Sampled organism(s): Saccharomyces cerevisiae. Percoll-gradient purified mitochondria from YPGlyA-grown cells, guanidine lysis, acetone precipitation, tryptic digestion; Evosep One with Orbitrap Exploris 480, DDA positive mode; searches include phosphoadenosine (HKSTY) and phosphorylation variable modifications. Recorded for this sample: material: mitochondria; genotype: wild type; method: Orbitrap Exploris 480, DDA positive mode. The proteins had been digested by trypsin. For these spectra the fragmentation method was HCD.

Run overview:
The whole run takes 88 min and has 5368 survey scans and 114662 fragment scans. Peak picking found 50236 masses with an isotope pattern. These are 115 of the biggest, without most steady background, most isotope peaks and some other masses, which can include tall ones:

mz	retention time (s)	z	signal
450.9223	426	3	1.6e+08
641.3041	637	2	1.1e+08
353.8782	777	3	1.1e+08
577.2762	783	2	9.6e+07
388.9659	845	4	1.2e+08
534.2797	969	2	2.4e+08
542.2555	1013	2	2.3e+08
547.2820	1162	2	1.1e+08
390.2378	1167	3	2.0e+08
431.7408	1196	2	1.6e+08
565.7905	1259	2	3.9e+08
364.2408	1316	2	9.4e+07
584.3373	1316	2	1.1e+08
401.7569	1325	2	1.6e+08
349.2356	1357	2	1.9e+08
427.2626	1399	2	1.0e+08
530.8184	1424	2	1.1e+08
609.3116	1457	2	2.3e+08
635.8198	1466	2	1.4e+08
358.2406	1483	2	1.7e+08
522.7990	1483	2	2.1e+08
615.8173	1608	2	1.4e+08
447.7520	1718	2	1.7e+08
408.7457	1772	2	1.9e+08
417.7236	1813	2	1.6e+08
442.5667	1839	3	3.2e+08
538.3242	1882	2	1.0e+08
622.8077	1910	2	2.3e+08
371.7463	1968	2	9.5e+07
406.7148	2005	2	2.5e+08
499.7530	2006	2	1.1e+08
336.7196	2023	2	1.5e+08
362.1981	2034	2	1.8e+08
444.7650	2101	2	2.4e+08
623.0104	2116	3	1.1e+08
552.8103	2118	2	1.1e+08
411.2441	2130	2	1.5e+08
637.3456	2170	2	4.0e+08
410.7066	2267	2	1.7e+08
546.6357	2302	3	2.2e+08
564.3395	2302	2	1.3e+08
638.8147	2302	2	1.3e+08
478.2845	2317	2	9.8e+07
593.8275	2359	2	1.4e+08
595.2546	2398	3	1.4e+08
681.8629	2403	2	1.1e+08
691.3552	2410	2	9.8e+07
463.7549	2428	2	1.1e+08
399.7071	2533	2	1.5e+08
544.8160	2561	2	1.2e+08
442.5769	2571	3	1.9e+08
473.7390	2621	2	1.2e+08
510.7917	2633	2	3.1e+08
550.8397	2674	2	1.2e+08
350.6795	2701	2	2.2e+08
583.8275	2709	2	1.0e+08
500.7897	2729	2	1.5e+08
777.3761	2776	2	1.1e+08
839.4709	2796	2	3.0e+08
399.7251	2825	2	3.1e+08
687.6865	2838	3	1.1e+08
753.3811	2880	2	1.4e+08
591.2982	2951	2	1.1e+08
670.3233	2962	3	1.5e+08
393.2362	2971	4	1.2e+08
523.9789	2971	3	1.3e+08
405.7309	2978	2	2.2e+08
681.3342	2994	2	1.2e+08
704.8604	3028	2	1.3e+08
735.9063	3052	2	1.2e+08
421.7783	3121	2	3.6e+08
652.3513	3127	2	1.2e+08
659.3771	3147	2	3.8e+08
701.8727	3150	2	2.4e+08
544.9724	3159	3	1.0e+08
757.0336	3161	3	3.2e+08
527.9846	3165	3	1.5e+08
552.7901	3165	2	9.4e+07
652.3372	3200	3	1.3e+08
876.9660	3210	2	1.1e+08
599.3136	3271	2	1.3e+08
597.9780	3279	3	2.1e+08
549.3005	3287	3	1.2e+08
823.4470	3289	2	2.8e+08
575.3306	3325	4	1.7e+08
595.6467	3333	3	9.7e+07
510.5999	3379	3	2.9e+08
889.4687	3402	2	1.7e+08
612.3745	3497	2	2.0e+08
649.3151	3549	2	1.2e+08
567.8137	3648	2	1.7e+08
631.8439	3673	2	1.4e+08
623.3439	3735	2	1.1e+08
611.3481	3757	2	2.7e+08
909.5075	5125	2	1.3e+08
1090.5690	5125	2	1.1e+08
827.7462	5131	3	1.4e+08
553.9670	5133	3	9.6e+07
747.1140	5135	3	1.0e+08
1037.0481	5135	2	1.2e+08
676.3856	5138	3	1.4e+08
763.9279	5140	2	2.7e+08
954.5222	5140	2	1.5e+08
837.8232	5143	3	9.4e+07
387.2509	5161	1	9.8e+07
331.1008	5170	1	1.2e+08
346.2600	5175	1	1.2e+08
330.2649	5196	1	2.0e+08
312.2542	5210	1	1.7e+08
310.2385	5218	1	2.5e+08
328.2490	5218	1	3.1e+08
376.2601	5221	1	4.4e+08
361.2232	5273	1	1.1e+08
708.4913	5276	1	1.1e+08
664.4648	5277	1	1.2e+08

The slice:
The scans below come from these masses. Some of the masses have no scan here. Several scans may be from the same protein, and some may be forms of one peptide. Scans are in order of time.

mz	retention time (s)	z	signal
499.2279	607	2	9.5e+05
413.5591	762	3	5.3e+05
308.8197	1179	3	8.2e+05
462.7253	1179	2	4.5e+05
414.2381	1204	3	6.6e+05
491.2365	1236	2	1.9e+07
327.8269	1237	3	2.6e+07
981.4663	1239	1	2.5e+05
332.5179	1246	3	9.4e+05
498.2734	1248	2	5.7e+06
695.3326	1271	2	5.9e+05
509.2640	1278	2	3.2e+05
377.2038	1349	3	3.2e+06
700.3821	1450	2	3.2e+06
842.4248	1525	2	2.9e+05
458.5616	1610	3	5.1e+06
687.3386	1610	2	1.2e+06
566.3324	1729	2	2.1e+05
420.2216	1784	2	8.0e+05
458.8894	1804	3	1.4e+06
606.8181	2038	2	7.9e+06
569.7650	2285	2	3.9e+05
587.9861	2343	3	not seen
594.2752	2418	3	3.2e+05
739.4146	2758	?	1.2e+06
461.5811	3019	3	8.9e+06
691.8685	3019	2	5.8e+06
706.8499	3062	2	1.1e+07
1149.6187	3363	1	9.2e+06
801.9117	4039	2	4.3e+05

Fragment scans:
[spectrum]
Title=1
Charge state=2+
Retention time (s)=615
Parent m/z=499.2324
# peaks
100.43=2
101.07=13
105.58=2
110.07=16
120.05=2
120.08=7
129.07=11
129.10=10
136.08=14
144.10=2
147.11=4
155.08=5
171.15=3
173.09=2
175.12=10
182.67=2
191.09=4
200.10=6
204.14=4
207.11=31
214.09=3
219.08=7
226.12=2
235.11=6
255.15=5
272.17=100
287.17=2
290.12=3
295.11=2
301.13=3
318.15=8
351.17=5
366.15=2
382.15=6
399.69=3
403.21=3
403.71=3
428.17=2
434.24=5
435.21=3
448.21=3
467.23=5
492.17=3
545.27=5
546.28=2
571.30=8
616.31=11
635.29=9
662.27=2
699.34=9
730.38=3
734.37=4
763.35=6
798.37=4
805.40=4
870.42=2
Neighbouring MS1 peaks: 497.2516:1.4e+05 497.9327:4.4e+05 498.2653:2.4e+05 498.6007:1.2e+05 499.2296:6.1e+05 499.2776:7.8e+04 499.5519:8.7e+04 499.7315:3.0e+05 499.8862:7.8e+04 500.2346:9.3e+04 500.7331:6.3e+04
Marked peaks: 147.11 -> y1 +K; 204.14 -> y2 +G; 351.17 -> y3 +M[Oxidation]; 635.29 -> y5 +HF; 318.15 -> y5^2; 798.37 -> y6 +Y; 399.69 -> y6^2; 435.21 -> y7^2 +A; 129.07 -> b2 +GA; 200.10 -> b3 +A; 129.10 -> y1-H2O; 287.17 -> y3-CH4SO; 434.24 -> y4-CH4SO; 571.30 -> y5-CH4SO; 734.37 -> y6-CH4SO; 805.40 -> y7-CH4SO; 403.21 -> y7-CH4SO^2; 101.07 -> a2; 467.23 -> precursor-CH4SO^2; 110.07 -> H immonium; 120.08 -> F immonium; 136.08 -> Y immonium
Interpretation: GAAYHFM[Oxidation]GK
Estimated probability: 99%
Next best: none
From: ATP synthase subunit K, mitochondrial (ATP19, P81451)

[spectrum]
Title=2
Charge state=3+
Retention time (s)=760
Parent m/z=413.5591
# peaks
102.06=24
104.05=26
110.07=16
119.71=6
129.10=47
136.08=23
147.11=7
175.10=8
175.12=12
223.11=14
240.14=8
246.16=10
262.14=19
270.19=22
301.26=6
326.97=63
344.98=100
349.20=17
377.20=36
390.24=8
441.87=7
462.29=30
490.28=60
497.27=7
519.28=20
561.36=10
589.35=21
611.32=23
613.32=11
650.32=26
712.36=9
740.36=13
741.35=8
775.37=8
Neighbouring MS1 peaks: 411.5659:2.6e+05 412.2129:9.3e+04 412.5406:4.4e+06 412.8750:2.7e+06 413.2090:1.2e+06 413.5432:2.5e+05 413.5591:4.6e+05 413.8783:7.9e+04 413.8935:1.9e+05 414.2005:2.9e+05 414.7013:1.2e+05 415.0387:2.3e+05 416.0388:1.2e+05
Marked peaks: 147.11 -> y1 +K; 262.14 -> y2 +D; 390.24 -> y3 +K; 519.28 -> y4 +E; 650.32 -> y5 +M; 377.20 -> b3 +RGY; 490.28 -> b4 +L; 589.35 -> b5 +V; 129.10 -> y1-H2O; 349.20 -> a3; 462.29 -> a4; 102.06 -> E immonium; 104.05 -> M immonium; 136.08 -> Y immonium
Interpretation: RGYLVMEKDK
Estimated probability: 99%
Next best: none
From: Large ribosomal subunit protein uL15m (MRPL10, P36520)

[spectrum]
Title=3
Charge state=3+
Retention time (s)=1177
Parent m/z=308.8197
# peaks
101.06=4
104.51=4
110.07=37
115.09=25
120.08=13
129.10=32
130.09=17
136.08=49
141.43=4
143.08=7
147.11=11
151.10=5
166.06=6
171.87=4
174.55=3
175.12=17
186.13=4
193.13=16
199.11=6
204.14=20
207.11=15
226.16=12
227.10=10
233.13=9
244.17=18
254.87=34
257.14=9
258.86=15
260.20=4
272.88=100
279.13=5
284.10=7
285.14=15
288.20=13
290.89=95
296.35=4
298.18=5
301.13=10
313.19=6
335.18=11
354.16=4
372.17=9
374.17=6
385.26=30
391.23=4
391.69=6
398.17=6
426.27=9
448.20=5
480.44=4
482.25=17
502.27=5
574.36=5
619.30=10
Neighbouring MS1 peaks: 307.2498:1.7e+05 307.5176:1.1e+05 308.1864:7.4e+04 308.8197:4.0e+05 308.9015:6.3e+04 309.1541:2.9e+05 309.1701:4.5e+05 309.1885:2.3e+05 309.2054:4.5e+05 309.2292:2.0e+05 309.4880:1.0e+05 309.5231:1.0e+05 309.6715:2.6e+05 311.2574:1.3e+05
Marked peaks: 147.11 -> y1 +K; 204.14 -> y2 +G; 335.18 -> y3 +M; 482.25 -> y4 +F; 619.30 -> y5 +H; 391.69 -> y6^2 +Y; 143.08 -> b2 +AA; 129.10 -> y1-H2O; 130.09 -> y1-NH3; 186.13 -> y2-H2O; 115.09 -> a2; 372.17 -> internal AYH; 110.07 -> H immonium; 120.08 -> F immonium; 136.08 -> Y immonium
Interpretation: AAYHFMGK
Estimated probability: 99%
Next best: none
From: ATP synthase subunit K, mitochondrial (ATP19, P81451)

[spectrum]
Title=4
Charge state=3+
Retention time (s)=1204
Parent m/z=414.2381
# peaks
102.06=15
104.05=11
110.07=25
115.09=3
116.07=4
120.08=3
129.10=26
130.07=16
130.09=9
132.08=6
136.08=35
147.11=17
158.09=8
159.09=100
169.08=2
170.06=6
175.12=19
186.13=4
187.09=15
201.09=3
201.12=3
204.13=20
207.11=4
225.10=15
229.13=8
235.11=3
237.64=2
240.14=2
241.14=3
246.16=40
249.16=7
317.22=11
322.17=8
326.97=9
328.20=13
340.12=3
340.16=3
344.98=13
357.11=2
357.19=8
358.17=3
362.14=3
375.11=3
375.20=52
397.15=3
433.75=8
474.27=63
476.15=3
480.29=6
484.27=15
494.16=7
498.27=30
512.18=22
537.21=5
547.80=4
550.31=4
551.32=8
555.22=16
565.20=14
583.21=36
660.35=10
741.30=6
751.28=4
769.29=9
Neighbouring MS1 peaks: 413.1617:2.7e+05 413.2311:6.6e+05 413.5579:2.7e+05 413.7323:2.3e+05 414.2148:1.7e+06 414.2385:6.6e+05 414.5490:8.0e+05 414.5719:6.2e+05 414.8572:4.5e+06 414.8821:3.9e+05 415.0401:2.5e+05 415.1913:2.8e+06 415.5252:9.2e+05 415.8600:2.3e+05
Marked peaks: no assignments
Interpretation: no confident match

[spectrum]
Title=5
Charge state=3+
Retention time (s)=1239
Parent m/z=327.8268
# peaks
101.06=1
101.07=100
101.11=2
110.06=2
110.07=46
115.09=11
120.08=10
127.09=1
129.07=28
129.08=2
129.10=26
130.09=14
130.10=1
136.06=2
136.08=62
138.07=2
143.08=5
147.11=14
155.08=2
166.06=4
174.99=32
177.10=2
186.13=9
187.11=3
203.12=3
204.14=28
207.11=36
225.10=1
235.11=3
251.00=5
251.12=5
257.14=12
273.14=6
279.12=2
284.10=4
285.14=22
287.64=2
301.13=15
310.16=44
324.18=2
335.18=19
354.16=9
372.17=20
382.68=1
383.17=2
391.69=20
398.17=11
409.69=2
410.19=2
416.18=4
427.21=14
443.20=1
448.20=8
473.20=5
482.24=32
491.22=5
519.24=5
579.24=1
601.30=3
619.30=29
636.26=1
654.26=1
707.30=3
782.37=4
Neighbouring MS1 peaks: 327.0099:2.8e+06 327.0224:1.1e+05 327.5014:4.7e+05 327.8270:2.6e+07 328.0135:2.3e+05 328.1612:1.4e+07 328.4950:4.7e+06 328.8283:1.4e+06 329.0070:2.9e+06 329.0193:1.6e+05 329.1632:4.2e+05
Against scan 1, this peptide measures about 15.99 Da lighter. Recurring here: scan 1's b2, y1 and y2. Shifted by that mass, divided by the ion's charge: that scan's y3 to 335.18, y5 to 619.30, y5^2 to 310.16, y6 to 782.37, y6^2 to 391.69.
Marked peaks: 147.11 -> y1 +K; 204.14 -> y2 +G; 335.18 -> y3 +M; 482.24 -> y4 +F; 619.30 -> y5 +H; 310.16 -> y5^2; 782.37 -> y6 +Y; 391.69 -> y6^2; 427.21 -> y7^2 +A; 129.07 -> b2 +GA; 129.10 -> y1-H2O; 130.09 -> y1-NH3; 186.13 -> y2-H2O; 187.11 -> y2-NH3; 383.17 -> y6-NH3^2; 101.07 -> a2; 115.09 -> internal AA-CO; 143.08 -> internal AA; 207.11 -> internal AY-CO; 235.11 -> internal AY; 251.12 -> internal FM-CO; 257.14 -> internal HF-CO; 273.14 -> internal YH-CO; 279.12 -> internal FM; 285.14 -> internal HF; 301.13 -> internal YH; 372.17 -> internal AYH; 416.18 -> internal HFM; 443.20 -> internal AAYH; 448.20 -> internal YHF; 473.20 -> internal HFMG; 579.24 -> internal YHFM; 101.11 -> K immonium; 110.07 -> H immonium; 120.08 -> F immonium; 136.08 -> Y immonium
Interpretation: GAAYHFMGK
Estimated probability: 99%
Next best: none
From: ATP synthase subunit K, mitochondrial (ATP19, P81451)

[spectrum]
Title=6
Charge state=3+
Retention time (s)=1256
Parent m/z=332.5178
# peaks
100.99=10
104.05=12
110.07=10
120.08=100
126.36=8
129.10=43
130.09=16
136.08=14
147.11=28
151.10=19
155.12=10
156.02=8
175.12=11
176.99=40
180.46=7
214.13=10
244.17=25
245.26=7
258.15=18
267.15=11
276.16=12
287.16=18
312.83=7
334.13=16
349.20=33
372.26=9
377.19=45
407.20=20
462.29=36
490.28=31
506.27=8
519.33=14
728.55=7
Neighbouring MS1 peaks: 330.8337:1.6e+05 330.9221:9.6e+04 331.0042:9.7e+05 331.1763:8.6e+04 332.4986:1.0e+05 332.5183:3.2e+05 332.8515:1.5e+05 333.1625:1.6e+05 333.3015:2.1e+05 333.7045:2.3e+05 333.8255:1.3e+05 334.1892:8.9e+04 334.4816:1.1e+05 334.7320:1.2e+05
Relative to scan 2, this peptide measures about 243.12 Da lighter. Shared peaks include that scan's b3, b4 and y1. Moved by the same mass: scan 2's y4 to 276.16 (y2 here), y5 to 407.20 (y3 here).
Marked peaks: 147.11 -> y1 +K; 276.16 -> y2 +E; 407.20 -> y3 +M; 506.27 -> y4 +V; 214.13 -> b2 +RG; 377.19 -> b3 +Y; 490.28 -> b4 +L; 129.10 -> y1-H2O; 130.09 -> y1-NH3; 258.15 -> y2-H2O; 349.20 -> a3; 462.29 -> a4; 104.05 -> M immonium; 136.08 -> Y immonium
Interpretation: RGYLVMEK
Estimated probability: 99%
Next best: none
From: Large ribosomal subunit protein uL15m (MRPL10, P36520)

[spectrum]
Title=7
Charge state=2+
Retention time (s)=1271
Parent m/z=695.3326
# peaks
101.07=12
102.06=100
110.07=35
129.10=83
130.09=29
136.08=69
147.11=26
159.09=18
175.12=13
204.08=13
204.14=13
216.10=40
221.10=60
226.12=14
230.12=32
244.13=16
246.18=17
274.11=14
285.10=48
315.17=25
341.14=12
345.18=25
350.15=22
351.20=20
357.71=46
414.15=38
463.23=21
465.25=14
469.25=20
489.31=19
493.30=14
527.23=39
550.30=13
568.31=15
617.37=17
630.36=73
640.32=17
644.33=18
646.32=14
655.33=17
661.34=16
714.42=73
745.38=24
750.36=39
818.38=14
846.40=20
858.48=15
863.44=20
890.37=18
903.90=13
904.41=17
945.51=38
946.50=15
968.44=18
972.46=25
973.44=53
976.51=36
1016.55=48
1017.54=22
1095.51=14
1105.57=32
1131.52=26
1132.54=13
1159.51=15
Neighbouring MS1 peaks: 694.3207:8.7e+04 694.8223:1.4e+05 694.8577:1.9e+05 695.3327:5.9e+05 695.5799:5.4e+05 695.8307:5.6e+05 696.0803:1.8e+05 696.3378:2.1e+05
Marked peaks: 147.11 -> y1 +K; 204.14 -> y2 +G; 351.20 -> y3 +F; 465.25 -> y4 +N; 750.36 -> y7 +GNN; 863.44 -> y8 +I; 1105.57 -> y10 +EL; 285.10 -> b2 +M[Oxidation]H; 414.15 -> b3 +E; 527.23 -> b4 +L; 640.32 -> b5 +I; 129.10 -> y1-H2O; 130.09 -> y1-NH3; 221.10 -> b2-CH4SO; 350.15 -> b3-CH4SO; 463.23 -> b4-CH4SO; 102.06 -> E immonium; 110.07 -> H immonium
Interpretation: M[Oxidation]HELIGNNNFGK
Estimated probability: 99%
Next best: none
From: Large ribosomal subunit protein mL49 (IMG2, P25642)
Another precursor seems to contribute: YPEHYAEQLKETSDDEEPQDKVK (4+, m/z 695.33): 246.18 -> y2; 489.31 -> y4; 617.37 -> y5; 714.42 -> y6; 890.37 -> b7; 1131.52 -> b9

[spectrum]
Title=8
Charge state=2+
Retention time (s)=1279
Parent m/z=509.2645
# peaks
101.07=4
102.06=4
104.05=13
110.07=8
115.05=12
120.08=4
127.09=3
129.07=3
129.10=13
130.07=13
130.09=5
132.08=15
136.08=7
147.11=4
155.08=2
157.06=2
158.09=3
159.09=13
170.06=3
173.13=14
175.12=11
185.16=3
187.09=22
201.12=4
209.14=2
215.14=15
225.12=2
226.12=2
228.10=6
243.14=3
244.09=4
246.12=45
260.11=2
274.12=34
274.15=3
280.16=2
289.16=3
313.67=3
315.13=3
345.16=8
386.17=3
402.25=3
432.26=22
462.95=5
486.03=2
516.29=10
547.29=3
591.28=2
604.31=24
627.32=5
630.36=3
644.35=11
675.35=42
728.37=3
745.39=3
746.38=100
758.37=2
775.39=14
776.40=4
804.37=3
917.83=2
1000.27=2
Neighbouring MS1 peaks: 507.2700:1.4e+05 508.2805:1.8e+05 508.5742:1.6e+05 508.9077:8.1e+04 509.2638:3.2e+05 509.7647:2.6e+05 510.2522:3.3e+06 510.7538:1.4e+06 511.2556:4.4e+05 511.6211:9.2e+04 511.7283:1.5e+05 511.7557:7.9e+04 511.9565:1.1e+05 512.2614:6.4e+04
Marked peaks: 175.12 -> y1 +R; 289.16 -> y2 +N; 402.25 -> y3 +I; 516.29 -> y4 +N; 644.35 -> y5 +Q; 775.39 -> y6 +M; 243.14 -> b2 +EL; 158.09 -> y1-NH3; 627.32 -> y5-NH3; 225.12 -> b2-H2O; 102.06 -> a1; 215.14 -> a2; 101.07 -> Q immonium; 104.05 -> M immonium
Interpretation: ELMQNINR
Estimated probability: 99%
Next best: none
From: Cytochrome B pre-mRNA-processing protein 1 (CBP1, P07252)
Another precursor seems to contribute: SWAAGDAVSR (2+, m/z 510.25): 274.12 -> b2; 345.16 -> b3; 432.26 -> y4; 604.31 -> y6; 675.35 -> y7; 746.38 -> y8

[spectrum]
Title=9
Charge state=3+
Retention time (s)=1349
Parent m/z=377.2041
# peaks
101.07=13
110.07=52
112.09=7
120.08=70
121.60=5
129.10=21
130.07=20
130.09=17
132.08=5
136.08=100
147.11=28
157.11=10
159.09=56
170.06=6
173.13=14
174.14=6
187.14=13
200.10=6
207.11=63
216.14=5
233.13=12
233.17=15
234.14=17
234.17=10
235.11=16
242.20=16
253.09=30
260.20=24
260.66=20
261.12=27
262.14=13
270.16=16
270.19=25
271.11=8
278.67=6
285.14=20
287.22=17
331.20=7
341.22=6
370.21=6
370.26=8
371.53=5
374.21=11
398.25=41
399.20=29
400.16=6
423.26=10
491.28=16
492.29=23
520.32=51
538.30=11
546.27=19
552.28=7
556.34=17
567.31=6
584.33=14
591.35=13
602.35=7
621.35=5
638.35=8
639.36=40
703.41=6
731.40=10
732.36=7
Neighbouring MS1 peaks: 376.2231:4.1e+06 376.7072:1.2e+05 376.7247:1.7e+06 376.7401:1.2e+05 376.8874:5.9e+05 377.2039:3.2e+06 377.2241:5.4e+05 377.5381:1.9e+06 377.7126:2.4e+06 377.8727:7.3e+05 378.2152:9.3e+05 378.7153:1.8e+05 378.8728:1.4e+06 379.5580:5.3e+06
Marked peaks: 147.11 -> y1 +K; 262.14 -> y2 +D; 399.20 -> y3 +H; 200.10 -> y3^2; 546.27 -> y4 +F; 732.36 -> y5 +W; 270.19 -> b2 +RI; 398.25 -> b3 +Q; 584.33 -> b4 +W; 731.40 -> b5 +F; 129.10 -> y1-H2O; 130.09 -> y1-NH3; 567.31 -> b4-NH3; 242.20 -> a2; 370.26 -> a3; 556.34 -> a4; 703.41 -> a5; 371.53 -> precursor-NH3^3; 400.16 -> internal FHD; 101.07 -> Q immonium; 110.07 -> H immonium; 112.09 -> R-NH3 immonium; 120.08 -> F immonium; 159.09 -> W immonium
Interpretation: RIQWFHDK
Estimated probability: 99%
Next best: none
From: Large ribosomal subunit protein uL15m (MRPL10, P36520)

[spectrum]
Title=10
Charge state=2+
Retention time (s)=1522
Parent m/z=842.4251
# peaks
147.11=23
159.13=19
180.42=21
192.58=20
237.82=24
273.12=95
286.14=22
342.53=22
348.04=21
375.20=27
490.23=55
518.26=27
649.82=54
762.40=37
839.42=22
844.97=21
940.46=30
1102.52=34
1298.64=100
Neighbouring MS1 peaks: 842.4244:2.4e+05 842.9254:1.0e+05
Marked peaks: 147.11 -> y1 +K; 375.20 -> y4 +GGN; 490.23 -> y5 +N[Deamidated]; 1102.52 -> y10; 1298.64 -> y12 +PV; 649.82 -> y12^2; 273.12 -> b3 +TGN
Interpretation: TGNLPVYSAYKN[Deamidated]GGNK
Estimated probability: 85%
Next best: none
From: Large ribosomal subunit protein mL49 (IMG2, P25642)

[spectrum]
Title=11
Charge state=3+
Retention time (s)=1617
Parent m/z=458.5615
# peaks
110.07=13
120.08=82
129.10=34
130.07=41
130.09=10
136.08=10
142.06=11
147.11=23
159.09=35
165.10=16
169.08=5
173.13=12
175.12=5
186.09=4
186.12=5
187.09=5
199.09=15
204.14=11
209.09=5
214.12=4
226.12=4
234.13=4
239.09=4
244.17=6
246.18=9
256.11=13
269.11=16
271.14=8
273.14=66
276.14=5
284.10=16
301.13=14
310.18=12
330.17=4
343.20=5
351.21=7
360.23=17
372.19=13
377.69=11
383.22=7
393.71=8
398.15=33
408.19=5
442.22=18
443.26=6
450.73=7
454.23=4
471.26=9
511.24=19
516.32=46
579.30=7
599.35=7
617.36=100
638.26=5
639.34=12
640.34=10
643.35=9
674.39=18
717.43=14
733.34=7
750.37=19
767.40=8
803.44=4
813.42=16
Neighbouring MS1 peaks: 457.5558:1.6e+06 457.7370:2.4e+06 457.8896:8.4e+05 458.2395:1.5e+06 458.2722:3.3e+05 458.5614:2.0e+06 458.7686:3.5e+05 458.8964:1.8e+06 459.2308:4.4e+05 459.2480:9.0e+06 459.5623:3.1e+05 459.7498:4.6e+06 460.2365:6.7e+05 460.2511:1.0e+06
Relative to scan 7, this peptide measures about 15.99 Da lighter. The peaks in common include that scan's y1, y2 and y3. Moved by the same mass: scan 7's b2 to 269.11, b3 to 398.15, b4 to 511.24.
Marked peaks: 147.11 -> y1 +K; 204.14 -> y2 +G; 351.21 -> y3 +F; 579.30 -> y5 +NN; 269.11 -> b2 +MH; 398.15 -> b3 +E; 511.24 -> b4 +L; 129.10 -> y1-H2O; 130.09 -> y1-NH3; 186.12 -> y2-H2O; 733.34 -> y7-NH3; 110.07 -> H immonium; 120.08 -> F immonium
Interpretation: MHELIGNNNFGK
Estimated probability: 99%
Next best: none
From: Large ribosomal subunit protein mL49 (IMG2, P25642)

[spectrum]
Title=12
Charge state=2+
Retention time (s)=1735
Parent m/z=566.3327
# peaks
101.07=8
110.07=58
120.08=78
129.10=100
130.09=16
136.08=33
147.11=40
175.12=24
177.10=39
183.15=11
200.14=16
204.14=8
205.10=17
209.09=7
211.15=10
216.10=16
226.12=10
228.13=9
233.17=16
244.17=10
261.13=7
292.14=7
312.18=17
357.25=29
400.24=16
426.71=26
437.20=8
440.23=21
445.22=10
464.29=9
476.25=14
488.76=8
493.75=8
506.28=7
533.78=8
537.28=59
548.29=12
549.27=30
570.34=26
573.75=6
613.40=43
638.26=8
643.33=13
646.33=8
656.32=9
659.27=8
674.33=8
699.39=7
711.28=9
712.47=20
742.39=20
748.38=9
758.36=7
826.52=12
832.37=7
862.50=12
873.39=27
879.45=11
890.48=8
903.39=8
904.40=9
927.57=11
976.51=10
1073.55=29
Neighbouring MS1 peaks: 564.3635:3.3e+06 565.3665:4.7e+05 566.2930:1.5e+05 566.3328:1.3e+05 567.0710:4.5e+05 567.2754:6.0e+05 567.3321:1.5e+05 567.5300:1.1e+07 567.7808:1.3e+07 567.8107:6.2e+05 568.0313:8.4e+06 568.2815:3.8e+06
Marked peaks: 147.11 -> y1 +K; 357.25 -> y3 +PL; 613.40 -> y6 +GAK; 712.47 -> y7 +V; 826.52 -> y8 +N; 927.57 -> y9 +T; 464.29 -> y9^2; 205.10 -> b2 +GF; 129.10 -> y1-H2O; 130.09 -> y1-NH3; 177.10 -> a2; 228.13 -> internal VGA; 120.08 -> F immonium
Interpretation: GFTNVGAKPLK
Estimated probability: 99%
Next best: none
From: Large ribosomal subunit protein uL15m (MRPL10, P36520)

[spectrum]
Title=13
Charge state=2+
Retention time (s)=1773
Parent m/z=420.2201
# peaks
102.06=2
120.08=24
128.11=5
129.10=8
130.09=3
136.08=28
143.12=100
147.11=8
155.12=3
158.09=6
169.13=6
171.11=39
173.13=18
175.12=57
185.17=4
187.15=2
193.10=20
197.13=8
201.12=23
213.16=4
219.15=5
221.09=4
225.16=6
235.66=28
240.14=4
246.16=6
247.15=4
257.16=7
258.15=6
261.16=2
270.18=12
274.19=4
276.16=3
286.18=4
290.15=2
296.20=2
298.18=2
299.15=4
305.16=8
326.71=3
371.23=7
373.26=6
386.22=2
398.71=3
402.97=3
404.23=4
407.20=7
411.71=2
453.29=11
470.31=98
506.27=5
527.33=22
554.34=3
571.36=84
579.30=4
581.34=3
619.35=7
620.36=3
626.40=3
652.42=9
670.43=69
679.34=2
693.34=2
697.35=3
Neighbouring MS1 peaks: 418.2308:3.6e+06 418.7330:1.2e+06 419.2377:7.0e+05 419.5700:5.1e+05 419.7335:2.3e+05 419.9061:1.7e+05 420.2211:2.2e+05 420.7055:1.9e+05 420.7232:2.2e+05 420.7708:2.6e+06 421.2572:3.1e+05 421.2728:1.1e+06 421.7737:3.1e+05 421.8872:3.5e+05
Relative to scan 6, this peptide measures about 156.11 Da lighter. Recurring here: scan 6's y1, y2, y3 and y4. Shifted by that mass: scan 6's b3 to 221.09 (b2 here).
Marked peaks: 147.11 -> y1 +K; 276.16 -> y2 +E; 407.20 -> y3 +M; 506.27 -> y4 +V; 619.35 -> y5 +L; 221.09 -> b2 +GY; 129.10 -> y1-H2O; 130.09 -> y1-NH3; 258.15 -> y2-H2O; 193.10 -> a2; 411.71 -> precursor-NH3^2; 102.06 -> E immonium; 136.08 -> Y immonium
Interpretation: GYLVMEK
Estimated probability: 90%
Next best: none
From: Large ribosomal subunit protein uL15m (MRPL10, P36520)

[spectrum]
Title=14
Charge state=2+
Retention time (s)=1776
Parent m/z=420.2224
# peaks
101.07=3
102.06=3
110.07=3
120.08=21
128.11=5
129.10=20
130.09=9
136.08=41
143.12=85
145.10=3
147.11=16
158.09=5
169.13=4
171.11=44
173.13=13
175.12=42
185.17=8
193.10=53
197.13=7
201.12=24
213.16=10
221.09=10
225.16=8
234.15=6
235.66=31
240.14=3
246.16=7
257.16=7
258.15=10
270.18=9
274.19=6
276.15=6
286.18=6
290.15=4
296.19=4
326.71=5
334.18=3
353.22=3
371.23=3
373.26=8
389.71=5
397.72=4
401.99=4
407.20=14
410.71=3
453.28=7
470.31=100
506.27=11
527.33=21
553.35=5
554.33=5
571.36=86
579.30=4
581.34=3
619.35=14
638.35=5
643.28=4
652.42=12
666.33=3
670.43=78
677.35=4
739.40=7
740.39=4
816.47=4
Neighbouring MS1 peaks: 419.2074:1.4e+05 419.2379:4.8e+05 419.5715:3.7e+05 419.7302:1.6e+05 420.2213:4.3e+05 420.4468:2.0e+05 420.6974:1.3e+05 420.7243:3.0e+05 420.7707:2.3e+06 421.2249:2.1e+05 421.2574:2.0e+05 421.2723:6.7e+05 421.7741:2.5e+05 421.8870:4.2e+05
The same precursor as scan 13 and at about the same time. The peaks in common include that scan's b2, y1, y2, y3, y4 and y5.
Marked peaks: 147.11 -> y1 +K; 276.15 -> y2 +E; 407.20 -> y3 +M; 506.27 -> y4 +V; 619.35 -> y5 +L; 221.09 -> b2 +GY; 334.18 -> b3 +L; 129.10 -> y1-H2O; 130.09 -> y1-NH3; 258.15 -> y2-H2O; 193.10 -> a2; 102.06 -> E immonium; 136.08 -> Y immonium
Interpretation: GYLVMEK
Estimated probability: 99%
Next best: none
From: Large ribosomal subunit protein uL15m (MRPL10, P36520)

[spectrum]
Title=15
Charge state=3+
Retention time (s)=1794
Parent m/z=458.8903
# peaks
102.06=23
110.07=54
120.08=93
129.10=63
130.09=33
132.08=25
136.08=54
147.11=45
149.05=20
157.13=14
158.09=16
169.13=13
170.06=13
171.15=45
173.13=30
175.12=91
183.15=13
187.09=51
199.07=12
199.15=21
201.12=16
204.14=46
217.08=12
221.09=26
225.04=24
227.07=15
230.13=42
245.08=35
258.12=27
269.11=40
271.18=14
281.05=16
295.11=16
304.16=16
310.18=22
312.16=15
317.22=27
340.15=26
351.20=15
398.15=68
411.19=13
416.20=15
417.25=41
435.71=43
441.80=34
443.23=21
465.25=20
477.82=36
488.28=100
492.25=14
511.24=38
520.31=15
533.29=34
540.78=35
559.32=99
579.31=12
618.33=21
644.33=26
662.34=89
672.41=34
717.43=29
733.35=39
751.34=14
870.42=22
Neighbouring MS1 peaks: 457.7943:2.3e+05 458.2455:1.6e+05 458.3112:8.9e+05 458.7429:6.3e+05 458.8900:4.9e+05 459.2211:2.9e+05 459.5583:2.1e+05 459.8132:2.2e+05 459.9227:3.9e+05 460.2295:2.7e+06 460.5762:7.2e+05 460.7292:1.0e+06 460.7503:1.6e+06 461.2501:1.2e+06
Against scan 11, this peptide measures about 0.99 Da heavier. Shared peaks include scan 11's b2, b3, b4, y1, y2 and y3.
Marked peaks: 147.11 -> y1 +K; 204.14 -> y2 +G; 351.20 -> y3 +F; 465.25 -> y4 +N; 751.34 -> y7 +GNN[Deamidated]; 269.11 -> b2 +MH; 398.15 -> b3 +E; 511.24 -> b4 +L; 129.10 -> y1-H2O; 130.09 -> y1-NH3; 102.06 -> E immonium; 110.07 -> H immonium; 120.08 -> F immonium
Interpretation: MHELIGNN[Deamidated]NFGK
Estimated probability: 60%
Next best: MHELIGN[Deamidated]NNFGK (35%)
From: Large ribosomal subunit protein mL49 (IMG2, P25642)

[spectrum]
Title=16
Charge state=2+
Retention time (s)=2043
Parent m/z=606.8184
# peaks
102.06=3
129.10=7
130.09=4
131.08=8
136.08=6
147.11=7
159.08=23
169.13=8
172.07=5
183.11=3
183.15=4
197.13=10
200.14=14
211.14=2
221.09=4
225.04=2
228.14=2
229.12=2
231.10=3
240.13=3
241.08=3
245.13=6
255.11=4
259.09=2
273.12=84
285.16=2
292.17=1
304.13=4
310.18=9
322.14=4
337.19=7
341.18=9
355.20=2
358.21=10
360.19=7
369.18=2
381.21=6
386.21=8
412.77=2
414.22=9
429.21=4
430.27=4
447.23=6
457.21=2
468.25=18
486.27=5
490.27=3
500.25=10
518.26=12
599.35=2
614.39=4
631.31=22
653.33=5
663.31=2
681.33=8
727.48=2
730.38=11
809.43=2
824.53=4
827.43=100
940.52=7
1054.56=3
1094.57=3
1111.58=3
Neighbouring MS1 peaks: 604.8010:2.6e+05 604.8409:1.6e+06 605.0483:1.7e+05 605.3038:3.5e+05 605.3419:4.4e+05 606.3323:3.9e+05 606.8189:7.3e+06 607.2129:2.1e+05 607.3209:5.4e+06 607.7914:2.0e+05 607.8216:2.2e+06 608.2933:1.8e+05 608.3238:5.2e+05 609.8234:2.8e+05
Compared with scan 10, this peptide measures about 471.21 Da lighter. Shared peaks include that scan's b3 and y1. Moved by the same mass, divided by the ion's charge: that scan's y10 to 631.31 (y5 here), y12 to 827.43 (y7 here), y12^2 to 414.22 (y7^2 here).
Marked peaks: 147.11 -> y1 +K; 310.18 -> y2 +Y; 381.21 -> y3 +A; 468.25 -> y4 +S; 631.31 -> y5 +Y; 730.38 -> y6 +V; 827.43 -> y7 +P; 414.22 -> y7^2; 940.52 -> y8 +L; 1054.56 -> y9 +N; 1111.58 -> y10 +G; 159.08 -> b2 +TG; 273.12 -> b3 +N; 386.21 -> b4 +L; 129.10 -> y1-H2O; 130.09 -> y1-NH3; 292.17 -> y2-H2O; 809.43 -> y7-H2O; 255.11 -> b3-H2O; 369.18 -> b4-NH3; 131.08 -> a2; 245.13 -> a3; 358.21 -> a4; 169.13 -> internal PV-CO; 172.07 -> internal GN; 183.15 -> internal LP-CO; 197.13 -> internal PV; 200.14 -> internal NL-CO; 211.14 -> internal LP; 228.14 -> internal NL; 285.16 -> internal GNL; 304.13 -> internal YSA-H2O; 322.14 -> internal YSA; 360.19 -> internal PVY; 447.23 -> internal PVYS; 518.26 -> internal PVYSA; 681.33 -> internal PVYSAY; 136.08 -> Y immonium
Interpretation: TGNLPVYSAYK
Estimated probability: 99%
Next best: none
From: Large ribosomal subunit protein mL49 (IMG2, P25642)

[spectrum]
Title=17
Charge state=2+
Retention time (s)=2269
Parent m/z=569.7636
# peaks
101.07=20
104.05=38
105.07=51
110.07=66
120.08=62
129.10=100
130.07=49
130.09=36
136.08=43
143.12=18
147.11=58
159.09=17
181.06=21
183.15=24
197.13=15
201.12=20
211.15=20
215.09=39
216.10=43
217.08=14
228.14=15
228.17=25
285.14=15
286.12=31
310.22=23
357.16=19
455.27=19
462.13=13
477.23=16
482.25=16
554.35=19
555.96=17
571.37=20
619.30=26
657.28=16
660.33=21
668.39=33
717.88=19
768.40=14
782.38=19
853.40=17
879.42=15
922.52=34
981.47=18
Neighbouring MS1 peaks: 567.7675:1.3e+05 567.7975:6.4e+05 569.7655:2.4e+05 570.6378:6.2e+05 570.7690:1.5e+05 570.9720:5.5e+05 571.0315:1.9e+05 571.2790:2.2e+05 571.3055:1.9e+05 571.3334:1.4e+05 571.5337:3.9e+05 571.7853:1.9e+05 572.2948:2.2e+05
Relative to scan 5, the neutral mass is about 157.05 Da heavier. Recurring here: that scan's y1, y4, y5 and y6. Moved by the same mass: scan 5's b2 to 286.12 (b3 here).
Marked peaks: 147.11 -> y1 +K; 482.25 -> y4 +FMG; 619.30 -> y5 +H; 782.38 -> y6 +Y; 853.40 -> y7 +A; 981.47 -> y9 +GA; 215.09 -> b2 +[Delta:H(2)C(2)]-MG; 286.12 -> b3 +A; 357.16 -> b4 +A; 657.28 -> b6 +YH; 129.10 -> y1-H2O; 130.09 -> y1-NH3; 130.07 -> a1; 285.14 -> internal HF; 104.05 -> M immonium; 110.07 -> H immonium; 120.08 -> F immonium; 136.08 -> Y immonium
Interpretation: [Delta:H(2)C(2)]-MGAAYHFMGK
Estimated probability: 80%
Next best: none
From: ATP synthase subunit K, mitochondrial (ATP19, P81451), if the peptide is right

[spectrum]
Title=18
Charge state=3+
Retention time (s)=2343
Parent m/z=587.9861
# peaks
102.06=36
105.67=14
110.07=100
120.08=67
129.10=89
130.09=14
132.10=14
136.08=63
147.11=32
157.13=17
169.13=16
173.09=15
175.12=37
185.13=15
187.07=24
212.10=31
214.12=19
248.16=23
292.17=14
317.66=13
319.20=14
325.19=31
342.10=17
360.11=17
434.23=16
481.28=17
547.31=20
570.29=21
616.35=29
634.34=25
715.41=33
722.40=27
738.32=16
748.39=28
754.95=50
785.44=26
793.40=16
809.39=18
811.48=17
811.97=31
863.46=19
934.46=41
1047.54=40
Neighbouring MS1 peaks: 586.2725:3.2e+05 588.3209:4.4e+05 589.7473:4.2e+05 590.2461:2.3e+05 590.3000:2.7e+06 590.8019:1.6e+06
Marked peaks: 147.11 -> y1 +K; 248.16 -> y2 +T; 319.20 -> y3 +A; 434.23 -> y4 +D; 547.31 -> y5 +L; 634.34 -> y6 +S; 748.39 -> y7 +N; 934.46 -> y9 +GE; 1047.54 -> y10 +L; 292.17 -> b2 +YK; 616.35 -> b5 +PNL; 715.41 -> b6 +V; 129.10 -> y1-H2O; 130.09 -> y1-NH3; 811.48 -> b7-NH3; 325.19 -> internal PNL; 102.06 -> E immonium; 136.08 -> Y immonium
Interpretation: YKPNLVLGENSLDATK
Estimated probability: 99%
Next best: none
From: Phosphatidylinositol-3-phosphatase SAC1 (SAC1, P32368)

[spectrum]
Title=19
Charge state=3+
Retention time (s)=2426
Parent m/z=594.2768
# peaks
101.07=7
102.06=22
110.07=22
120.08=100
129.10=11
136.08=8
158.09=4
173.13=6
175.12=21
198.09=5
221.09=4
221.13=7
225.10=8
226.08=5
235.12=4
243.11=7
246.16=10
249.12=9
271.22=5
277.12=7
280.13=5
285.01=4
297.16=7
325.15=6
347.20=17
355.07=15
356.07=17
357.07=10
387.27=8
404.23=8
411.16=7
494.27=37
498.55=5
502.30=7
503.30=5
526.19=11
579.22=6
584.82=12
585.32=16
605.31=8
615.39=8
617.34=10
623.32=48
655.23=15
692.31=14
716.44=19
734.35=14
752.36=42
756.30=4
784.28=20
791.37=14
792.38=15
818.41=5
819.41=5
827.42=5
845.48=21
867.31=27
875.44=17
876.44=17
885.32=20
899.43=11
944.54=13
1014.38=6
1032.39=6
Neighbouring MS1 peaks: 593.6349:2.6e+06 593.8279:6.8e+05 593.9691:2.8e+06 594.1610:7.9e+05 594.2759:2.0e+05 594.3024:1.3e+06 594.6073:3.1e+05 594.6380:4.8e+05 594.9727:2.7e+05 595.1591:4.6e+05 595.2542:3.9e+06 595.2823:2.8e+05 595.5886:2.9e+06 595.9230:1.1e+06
Marked peaks: no assignments
Interpretation: no confident match

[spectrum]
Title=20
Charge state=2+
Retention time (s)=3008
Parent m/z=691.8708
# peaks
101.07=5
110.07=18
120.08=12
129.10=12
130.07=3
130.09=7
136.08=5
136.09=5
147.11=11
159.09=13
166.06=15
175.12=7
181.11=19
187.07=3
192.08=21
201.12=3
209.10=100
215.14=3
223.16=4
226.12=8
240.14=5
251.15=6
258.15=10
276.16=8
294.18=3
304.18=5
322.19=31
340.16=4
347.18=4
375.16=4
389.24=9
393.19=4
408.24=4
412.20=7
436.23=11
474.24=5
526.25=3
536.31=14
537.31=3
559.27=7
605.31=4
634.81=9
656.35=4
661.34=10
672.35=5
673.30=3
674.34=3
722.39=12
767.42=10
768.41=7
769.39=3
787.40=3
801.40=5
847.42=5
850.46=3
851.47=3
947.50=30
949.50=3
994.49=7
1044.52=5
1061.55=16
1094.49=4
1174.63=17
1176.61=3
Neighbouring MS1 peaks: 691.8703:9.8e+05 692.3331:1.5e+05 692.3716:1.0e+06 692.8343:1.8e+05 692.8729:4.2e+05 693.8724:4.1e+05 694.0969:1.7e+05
Marked peaks: 147.11 -> y1 +K; 276.16 -> y2 +E; 389.24 -> y3 +L; 536.31 -> y4 +F; 722.39 -> y5 +W; 947.50 -> y7 +PQ; 1061.55 -> y8 +N; 1174.63 -> y9 +L; 656.35 -> y10^2 +H; 209.10 -> b2 +AH; 322.19 -> b3 +L; 436.23 -> b4 +N; 661.34 -> b6 +PQ; 847.42 -> b7 +W; 994.49 -> b8 +F; 129.10 -> y1-H2O; 130.09 -> y1-NH3; 258.15 -> y2-H2O; 1044.52 -> y8-NH3; 304.18 -> b3-H2O; 181.11 -> a2; 408.24 -> a4; 223.16 -> internal HL-CO; 226.12 -> internal PQ; 251.15 -> internal HL; 340.16 -> internal NPQ; 526.25 -> internal NPQW; 559.27 -> internal PQWF; 672.35 -> internal PQWFL; 801.40 -> internal PQWFLE; 101.07 -> Q immonium; 110.07 -> H immonium; 120.08 -> F immonium; 159.09 -> W immonium
Interpretation: AHLNPQWFLEK
Estimated probability: 99%
Next best: none
From: Large ribosomal subunit protein uL15m (MRPL10, P36520)

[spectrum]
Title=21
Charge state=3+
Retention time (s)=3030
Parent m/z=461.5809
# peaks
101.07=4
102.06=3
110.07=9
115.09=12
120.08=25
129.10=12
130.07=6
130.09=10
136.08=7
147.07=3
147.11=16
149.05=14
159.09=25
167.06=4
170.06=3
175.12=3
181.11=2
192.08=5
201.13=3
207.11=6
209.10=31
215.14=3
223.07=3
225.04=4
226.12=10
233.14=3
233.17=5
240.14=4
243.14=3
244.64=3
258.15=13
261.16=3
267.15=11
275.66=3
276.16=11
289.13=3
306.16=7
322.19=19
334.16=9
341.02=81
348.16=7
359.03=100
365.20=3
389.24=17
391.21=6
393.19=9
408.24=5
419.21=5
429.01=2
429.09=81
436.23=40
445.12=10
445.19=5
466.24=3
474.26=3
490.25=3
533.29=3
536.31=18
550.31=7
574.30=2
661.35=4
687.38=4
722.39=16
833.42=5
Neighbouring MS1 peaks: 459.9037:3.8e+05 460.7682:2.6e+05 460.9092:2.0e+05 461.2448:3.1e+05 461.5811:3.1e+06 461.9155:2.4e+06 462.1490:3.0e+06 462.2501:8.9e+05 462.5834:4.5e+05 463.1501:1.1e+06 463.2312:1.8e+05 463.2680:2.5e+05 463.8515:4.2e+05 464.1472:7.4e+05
Same neutral mass as scan 20, at another charge and at about the same time. Recurring here: that scan's b3, b4, b6, y1, y2, y3, y4 and y5.
Marked peaks: 147.11 -> y1 +K; 276.16 -> y2 +E; 389.24 -> y3 +L; 536.31 -> y4 +F; 722.39 -> y5 +W; 474.26 -> y7^2 +PQ; 209.10 -> b2 +AH; 322.19 -> b3 +L; 436.23 -> b4 +N; 533.29 -> b5 +P; 267.15 -> b5^2; 661.35 -> b6 +Q; 129.10 -> y1-H2O; 130.09 -> y1-NH3; 258.15 -> y2-H2O; 833.42 -> y6-NH3; 419.21 -> b4-NH3; 181.11 -> a2; 408.24 -> a4; 365.20 -> internal HLN; 101.07 -> Q immonium; 102.06 -> E immonium; 110.07 -> H immonium; 120.08 -> F immonium; 159.09 -> W immonium
Interpretation: AHLNPQWFLEK
Estimated probability: 99%
Next best: none
From: Large ribosomal subunit protein uL15m (MRPL10, P36520)

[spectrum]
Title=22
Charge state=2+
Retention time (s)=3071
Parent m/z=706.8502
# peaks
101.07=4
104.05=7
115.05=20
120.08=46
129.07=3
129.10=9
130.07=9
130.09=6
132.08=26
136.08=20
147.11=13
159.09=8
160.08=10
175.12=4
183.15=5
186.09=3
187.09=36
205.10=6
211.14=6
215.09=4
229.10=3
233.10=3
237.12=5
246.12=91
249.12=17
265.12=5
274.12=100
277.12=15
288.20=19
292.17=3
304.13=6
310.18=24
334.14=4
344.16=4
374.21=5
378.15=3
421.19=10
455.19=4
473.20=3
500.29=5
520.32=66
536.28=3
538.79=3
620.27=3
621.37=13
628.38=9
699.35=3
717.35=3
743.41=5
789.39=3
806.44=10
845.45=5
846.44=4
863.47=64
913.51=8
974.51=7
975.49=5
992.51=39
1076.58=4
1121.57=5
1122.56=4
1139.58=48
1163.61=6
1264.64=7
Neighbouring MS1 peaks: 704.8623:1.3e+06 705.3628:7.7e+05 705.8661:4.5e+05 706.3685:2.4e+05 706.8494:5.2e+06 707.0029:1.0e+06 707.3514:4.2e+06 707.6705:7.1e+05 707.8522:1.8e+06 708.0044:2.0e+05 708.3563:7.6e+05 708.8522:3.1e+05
Marked peaks: 147.11 -> y1 +K; 310.18 -> y2 +Y; 520.32 -> y4 +PI; 621.37 -> y5 +T; 806.44 -> y7 +GQ; 863.47 -> y8 +G; 992.51 -> y9 +E; 1139.58 -> y10 +F; 274.12 -> b2 +SW; 421.19 -> b3 +F; 129.10 -> y1-H2O; 130.09 -> y1-NH3; 292.17 -> y2-H2O; 845.45 -> y8-H2O; 846.44 -> y8-NH3; 974.51 -> y9-H2O; 1121.57 -> y10-H2O; 1122.56 -> y10-NH3; 246.12 -> a2; 115.05 -> internal GG; 183.15 -> internal PI-CO; 211.14 -> internal PI; 249.12 -> internal FE-CO; 277.12 -> internal FE; 334.14 -> internal FEG; 344.16 -> internal GGQT; 374.21 -> internal PIY; 101.07 -> Q immonium; 120.08 -> F immonium; 136.08 -> Y immonium; 159.09 -> W immonium
Interpretation: SWFEGGQTPIYK
Estimated probability: 99%
Next best: none
From: Large ribosomal subunit protein uL15m (MRPL10, P36520)
Another precursor seems to contribute: MTYEQAMTSYGIDKPDLR (3+, m/z 707.00): 175.12 -> y1; 233.10 -> b2; 288.20 -> y2; 500.29 -> y4; 628.38 -> y5; 743.41 -> y6; 913.51 -> y8; 1076.58 -> y9; 1163.61 -> y10

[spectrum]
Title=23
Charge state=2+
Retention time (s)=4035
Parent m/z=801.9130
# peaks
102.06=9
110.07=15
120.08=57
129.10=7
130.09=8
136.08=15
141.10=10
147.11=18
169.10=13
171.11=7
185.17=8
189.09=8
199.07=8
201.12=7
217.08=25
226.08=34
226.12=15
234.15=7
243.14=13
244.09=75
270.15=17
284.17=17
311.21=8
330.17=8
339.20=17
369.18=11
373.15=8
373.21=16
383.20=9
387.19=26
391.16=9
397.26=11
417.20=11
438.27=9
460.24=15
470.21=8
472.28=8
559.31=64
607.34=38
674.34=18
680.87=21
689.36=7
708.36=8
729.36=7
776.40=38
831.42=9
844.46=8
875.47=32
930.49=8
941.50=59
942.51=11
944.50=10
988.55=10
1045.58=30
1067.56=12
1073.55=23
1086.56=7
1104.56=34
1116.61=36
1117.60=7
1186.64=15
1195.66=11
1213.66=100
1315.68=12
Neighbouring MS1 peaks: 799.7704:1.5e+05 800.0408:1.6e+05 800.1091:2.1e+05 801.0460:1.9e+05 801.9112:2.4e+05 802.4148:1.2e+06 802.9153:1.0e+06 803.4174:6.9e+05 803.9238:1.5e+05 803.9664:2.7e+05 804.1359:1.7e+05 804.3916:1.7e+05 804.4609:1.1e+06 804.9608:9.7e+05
Marked peaks: 147.11 -> y1 +K; 373.21 -> y3 +PE; 460.24 -> y4 +S; 831.42 -> y7 +EEL; 944.50 -> y8 +L; 1073.55 -> y9 +E; 1186.64 -> y10 +I; 1315.68 -> y11 +E; 417.20 -> b4; 129.10 -> y1-H2O; 130.09 -> y1-NH3; 270.15 -> b3-H2O; 102.06 -> E immonium
Interpretation: SSLEIELEELSPEK
Estimated probability: 90%
Next best: none
From: Large ribosomal subunit protein uL15m (MRPL10, P36520)

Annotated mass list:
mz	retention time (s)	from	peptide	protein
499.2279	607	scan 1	GAAYHFM[Oxidation]GK	ATP19
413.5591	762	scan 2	RGYLVMEKDK	MRPL10
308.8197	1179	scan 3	AAYHFMGK	ATP19
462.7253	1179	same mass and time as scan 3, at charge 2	AAYHFMGK	ATP19
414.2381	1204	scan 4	unknown	-
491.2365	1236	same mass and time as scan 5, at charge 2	GAAYHFMGK	ATP19
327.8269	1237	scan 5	GAAYHFMGK	ATP19
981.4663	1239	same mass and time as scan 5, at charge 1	GAAYHFMGK	ATP19
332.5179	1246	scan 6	RGYLVMEK	MRPL10
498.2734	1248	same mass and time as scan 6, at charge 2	RGYLVMEK	MRPL10
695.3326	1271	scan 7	M[Oxidation]HELIGNNNFGK	IMG2
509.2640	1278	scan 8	ELMQNINR	CBP1
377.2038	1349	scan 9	RIQWFHDK	MRPL10
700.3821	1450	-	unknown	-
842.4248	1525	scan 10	TGNLPVYSAYKN[Deamidated]GGNK	IMG2
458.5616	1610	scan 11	MHELIGNNNFGK	IMG2
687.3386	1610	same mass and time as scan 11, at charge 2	MHELIGNNNFGK	IMG2
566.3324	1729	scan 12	GFTNVGAKPLK	MRPL10
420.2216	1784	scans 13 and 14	GYLVMEK	MRPL10
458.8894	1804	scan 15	MHELIGNN[Deamidated]NFGK (site uncertain)	IMG2
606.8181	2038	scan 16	TGNLPVYSAYK	IMG2
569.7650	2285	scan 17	[Delta:H(2)C(2)]-MGAAYHFMGK (uncertain)	ATP19, if the peptide is right
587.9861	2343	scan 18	YKPNLVLGENSLDATK	SAC1
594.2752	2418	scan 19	unknown	-
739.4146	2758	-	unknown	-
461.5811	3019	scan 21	AHLNPQWFLEK	MRPL10
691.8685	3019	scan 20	AHLNPQWFLEK	MRPL10
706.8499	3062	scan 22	SWFEGGQTPIYK	MRPL10
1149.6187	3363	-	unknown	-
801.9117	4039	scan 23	SSLEIELEELSPEK	MRPL10

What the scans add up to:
- Scans 1, 3 and 5: 2 peptides of ATP synthase subunit K, mitochondrial (ATP19, P81451). These scans cover residues 2-10 of its 68 residues. Scan 17 may belong here too.
- Scans 2, 6, 9, 12, 13, 14, 20, 21, 22 and 23: 8 peptides of Large ribosomal subunit protein uL15m (MRPL10, P36520). These scans cover residues 104-115, 121-131, 137-144, 222-232, 257-266 and 290-303 of its 322 residues.
- Scans 7, 10, 11, 15 and 16: 3 peptides of Large ribosomal subunit protein mL49 (IMG2, P25642). These scans cover residues 52-63 and 73-88 of its 146 residues.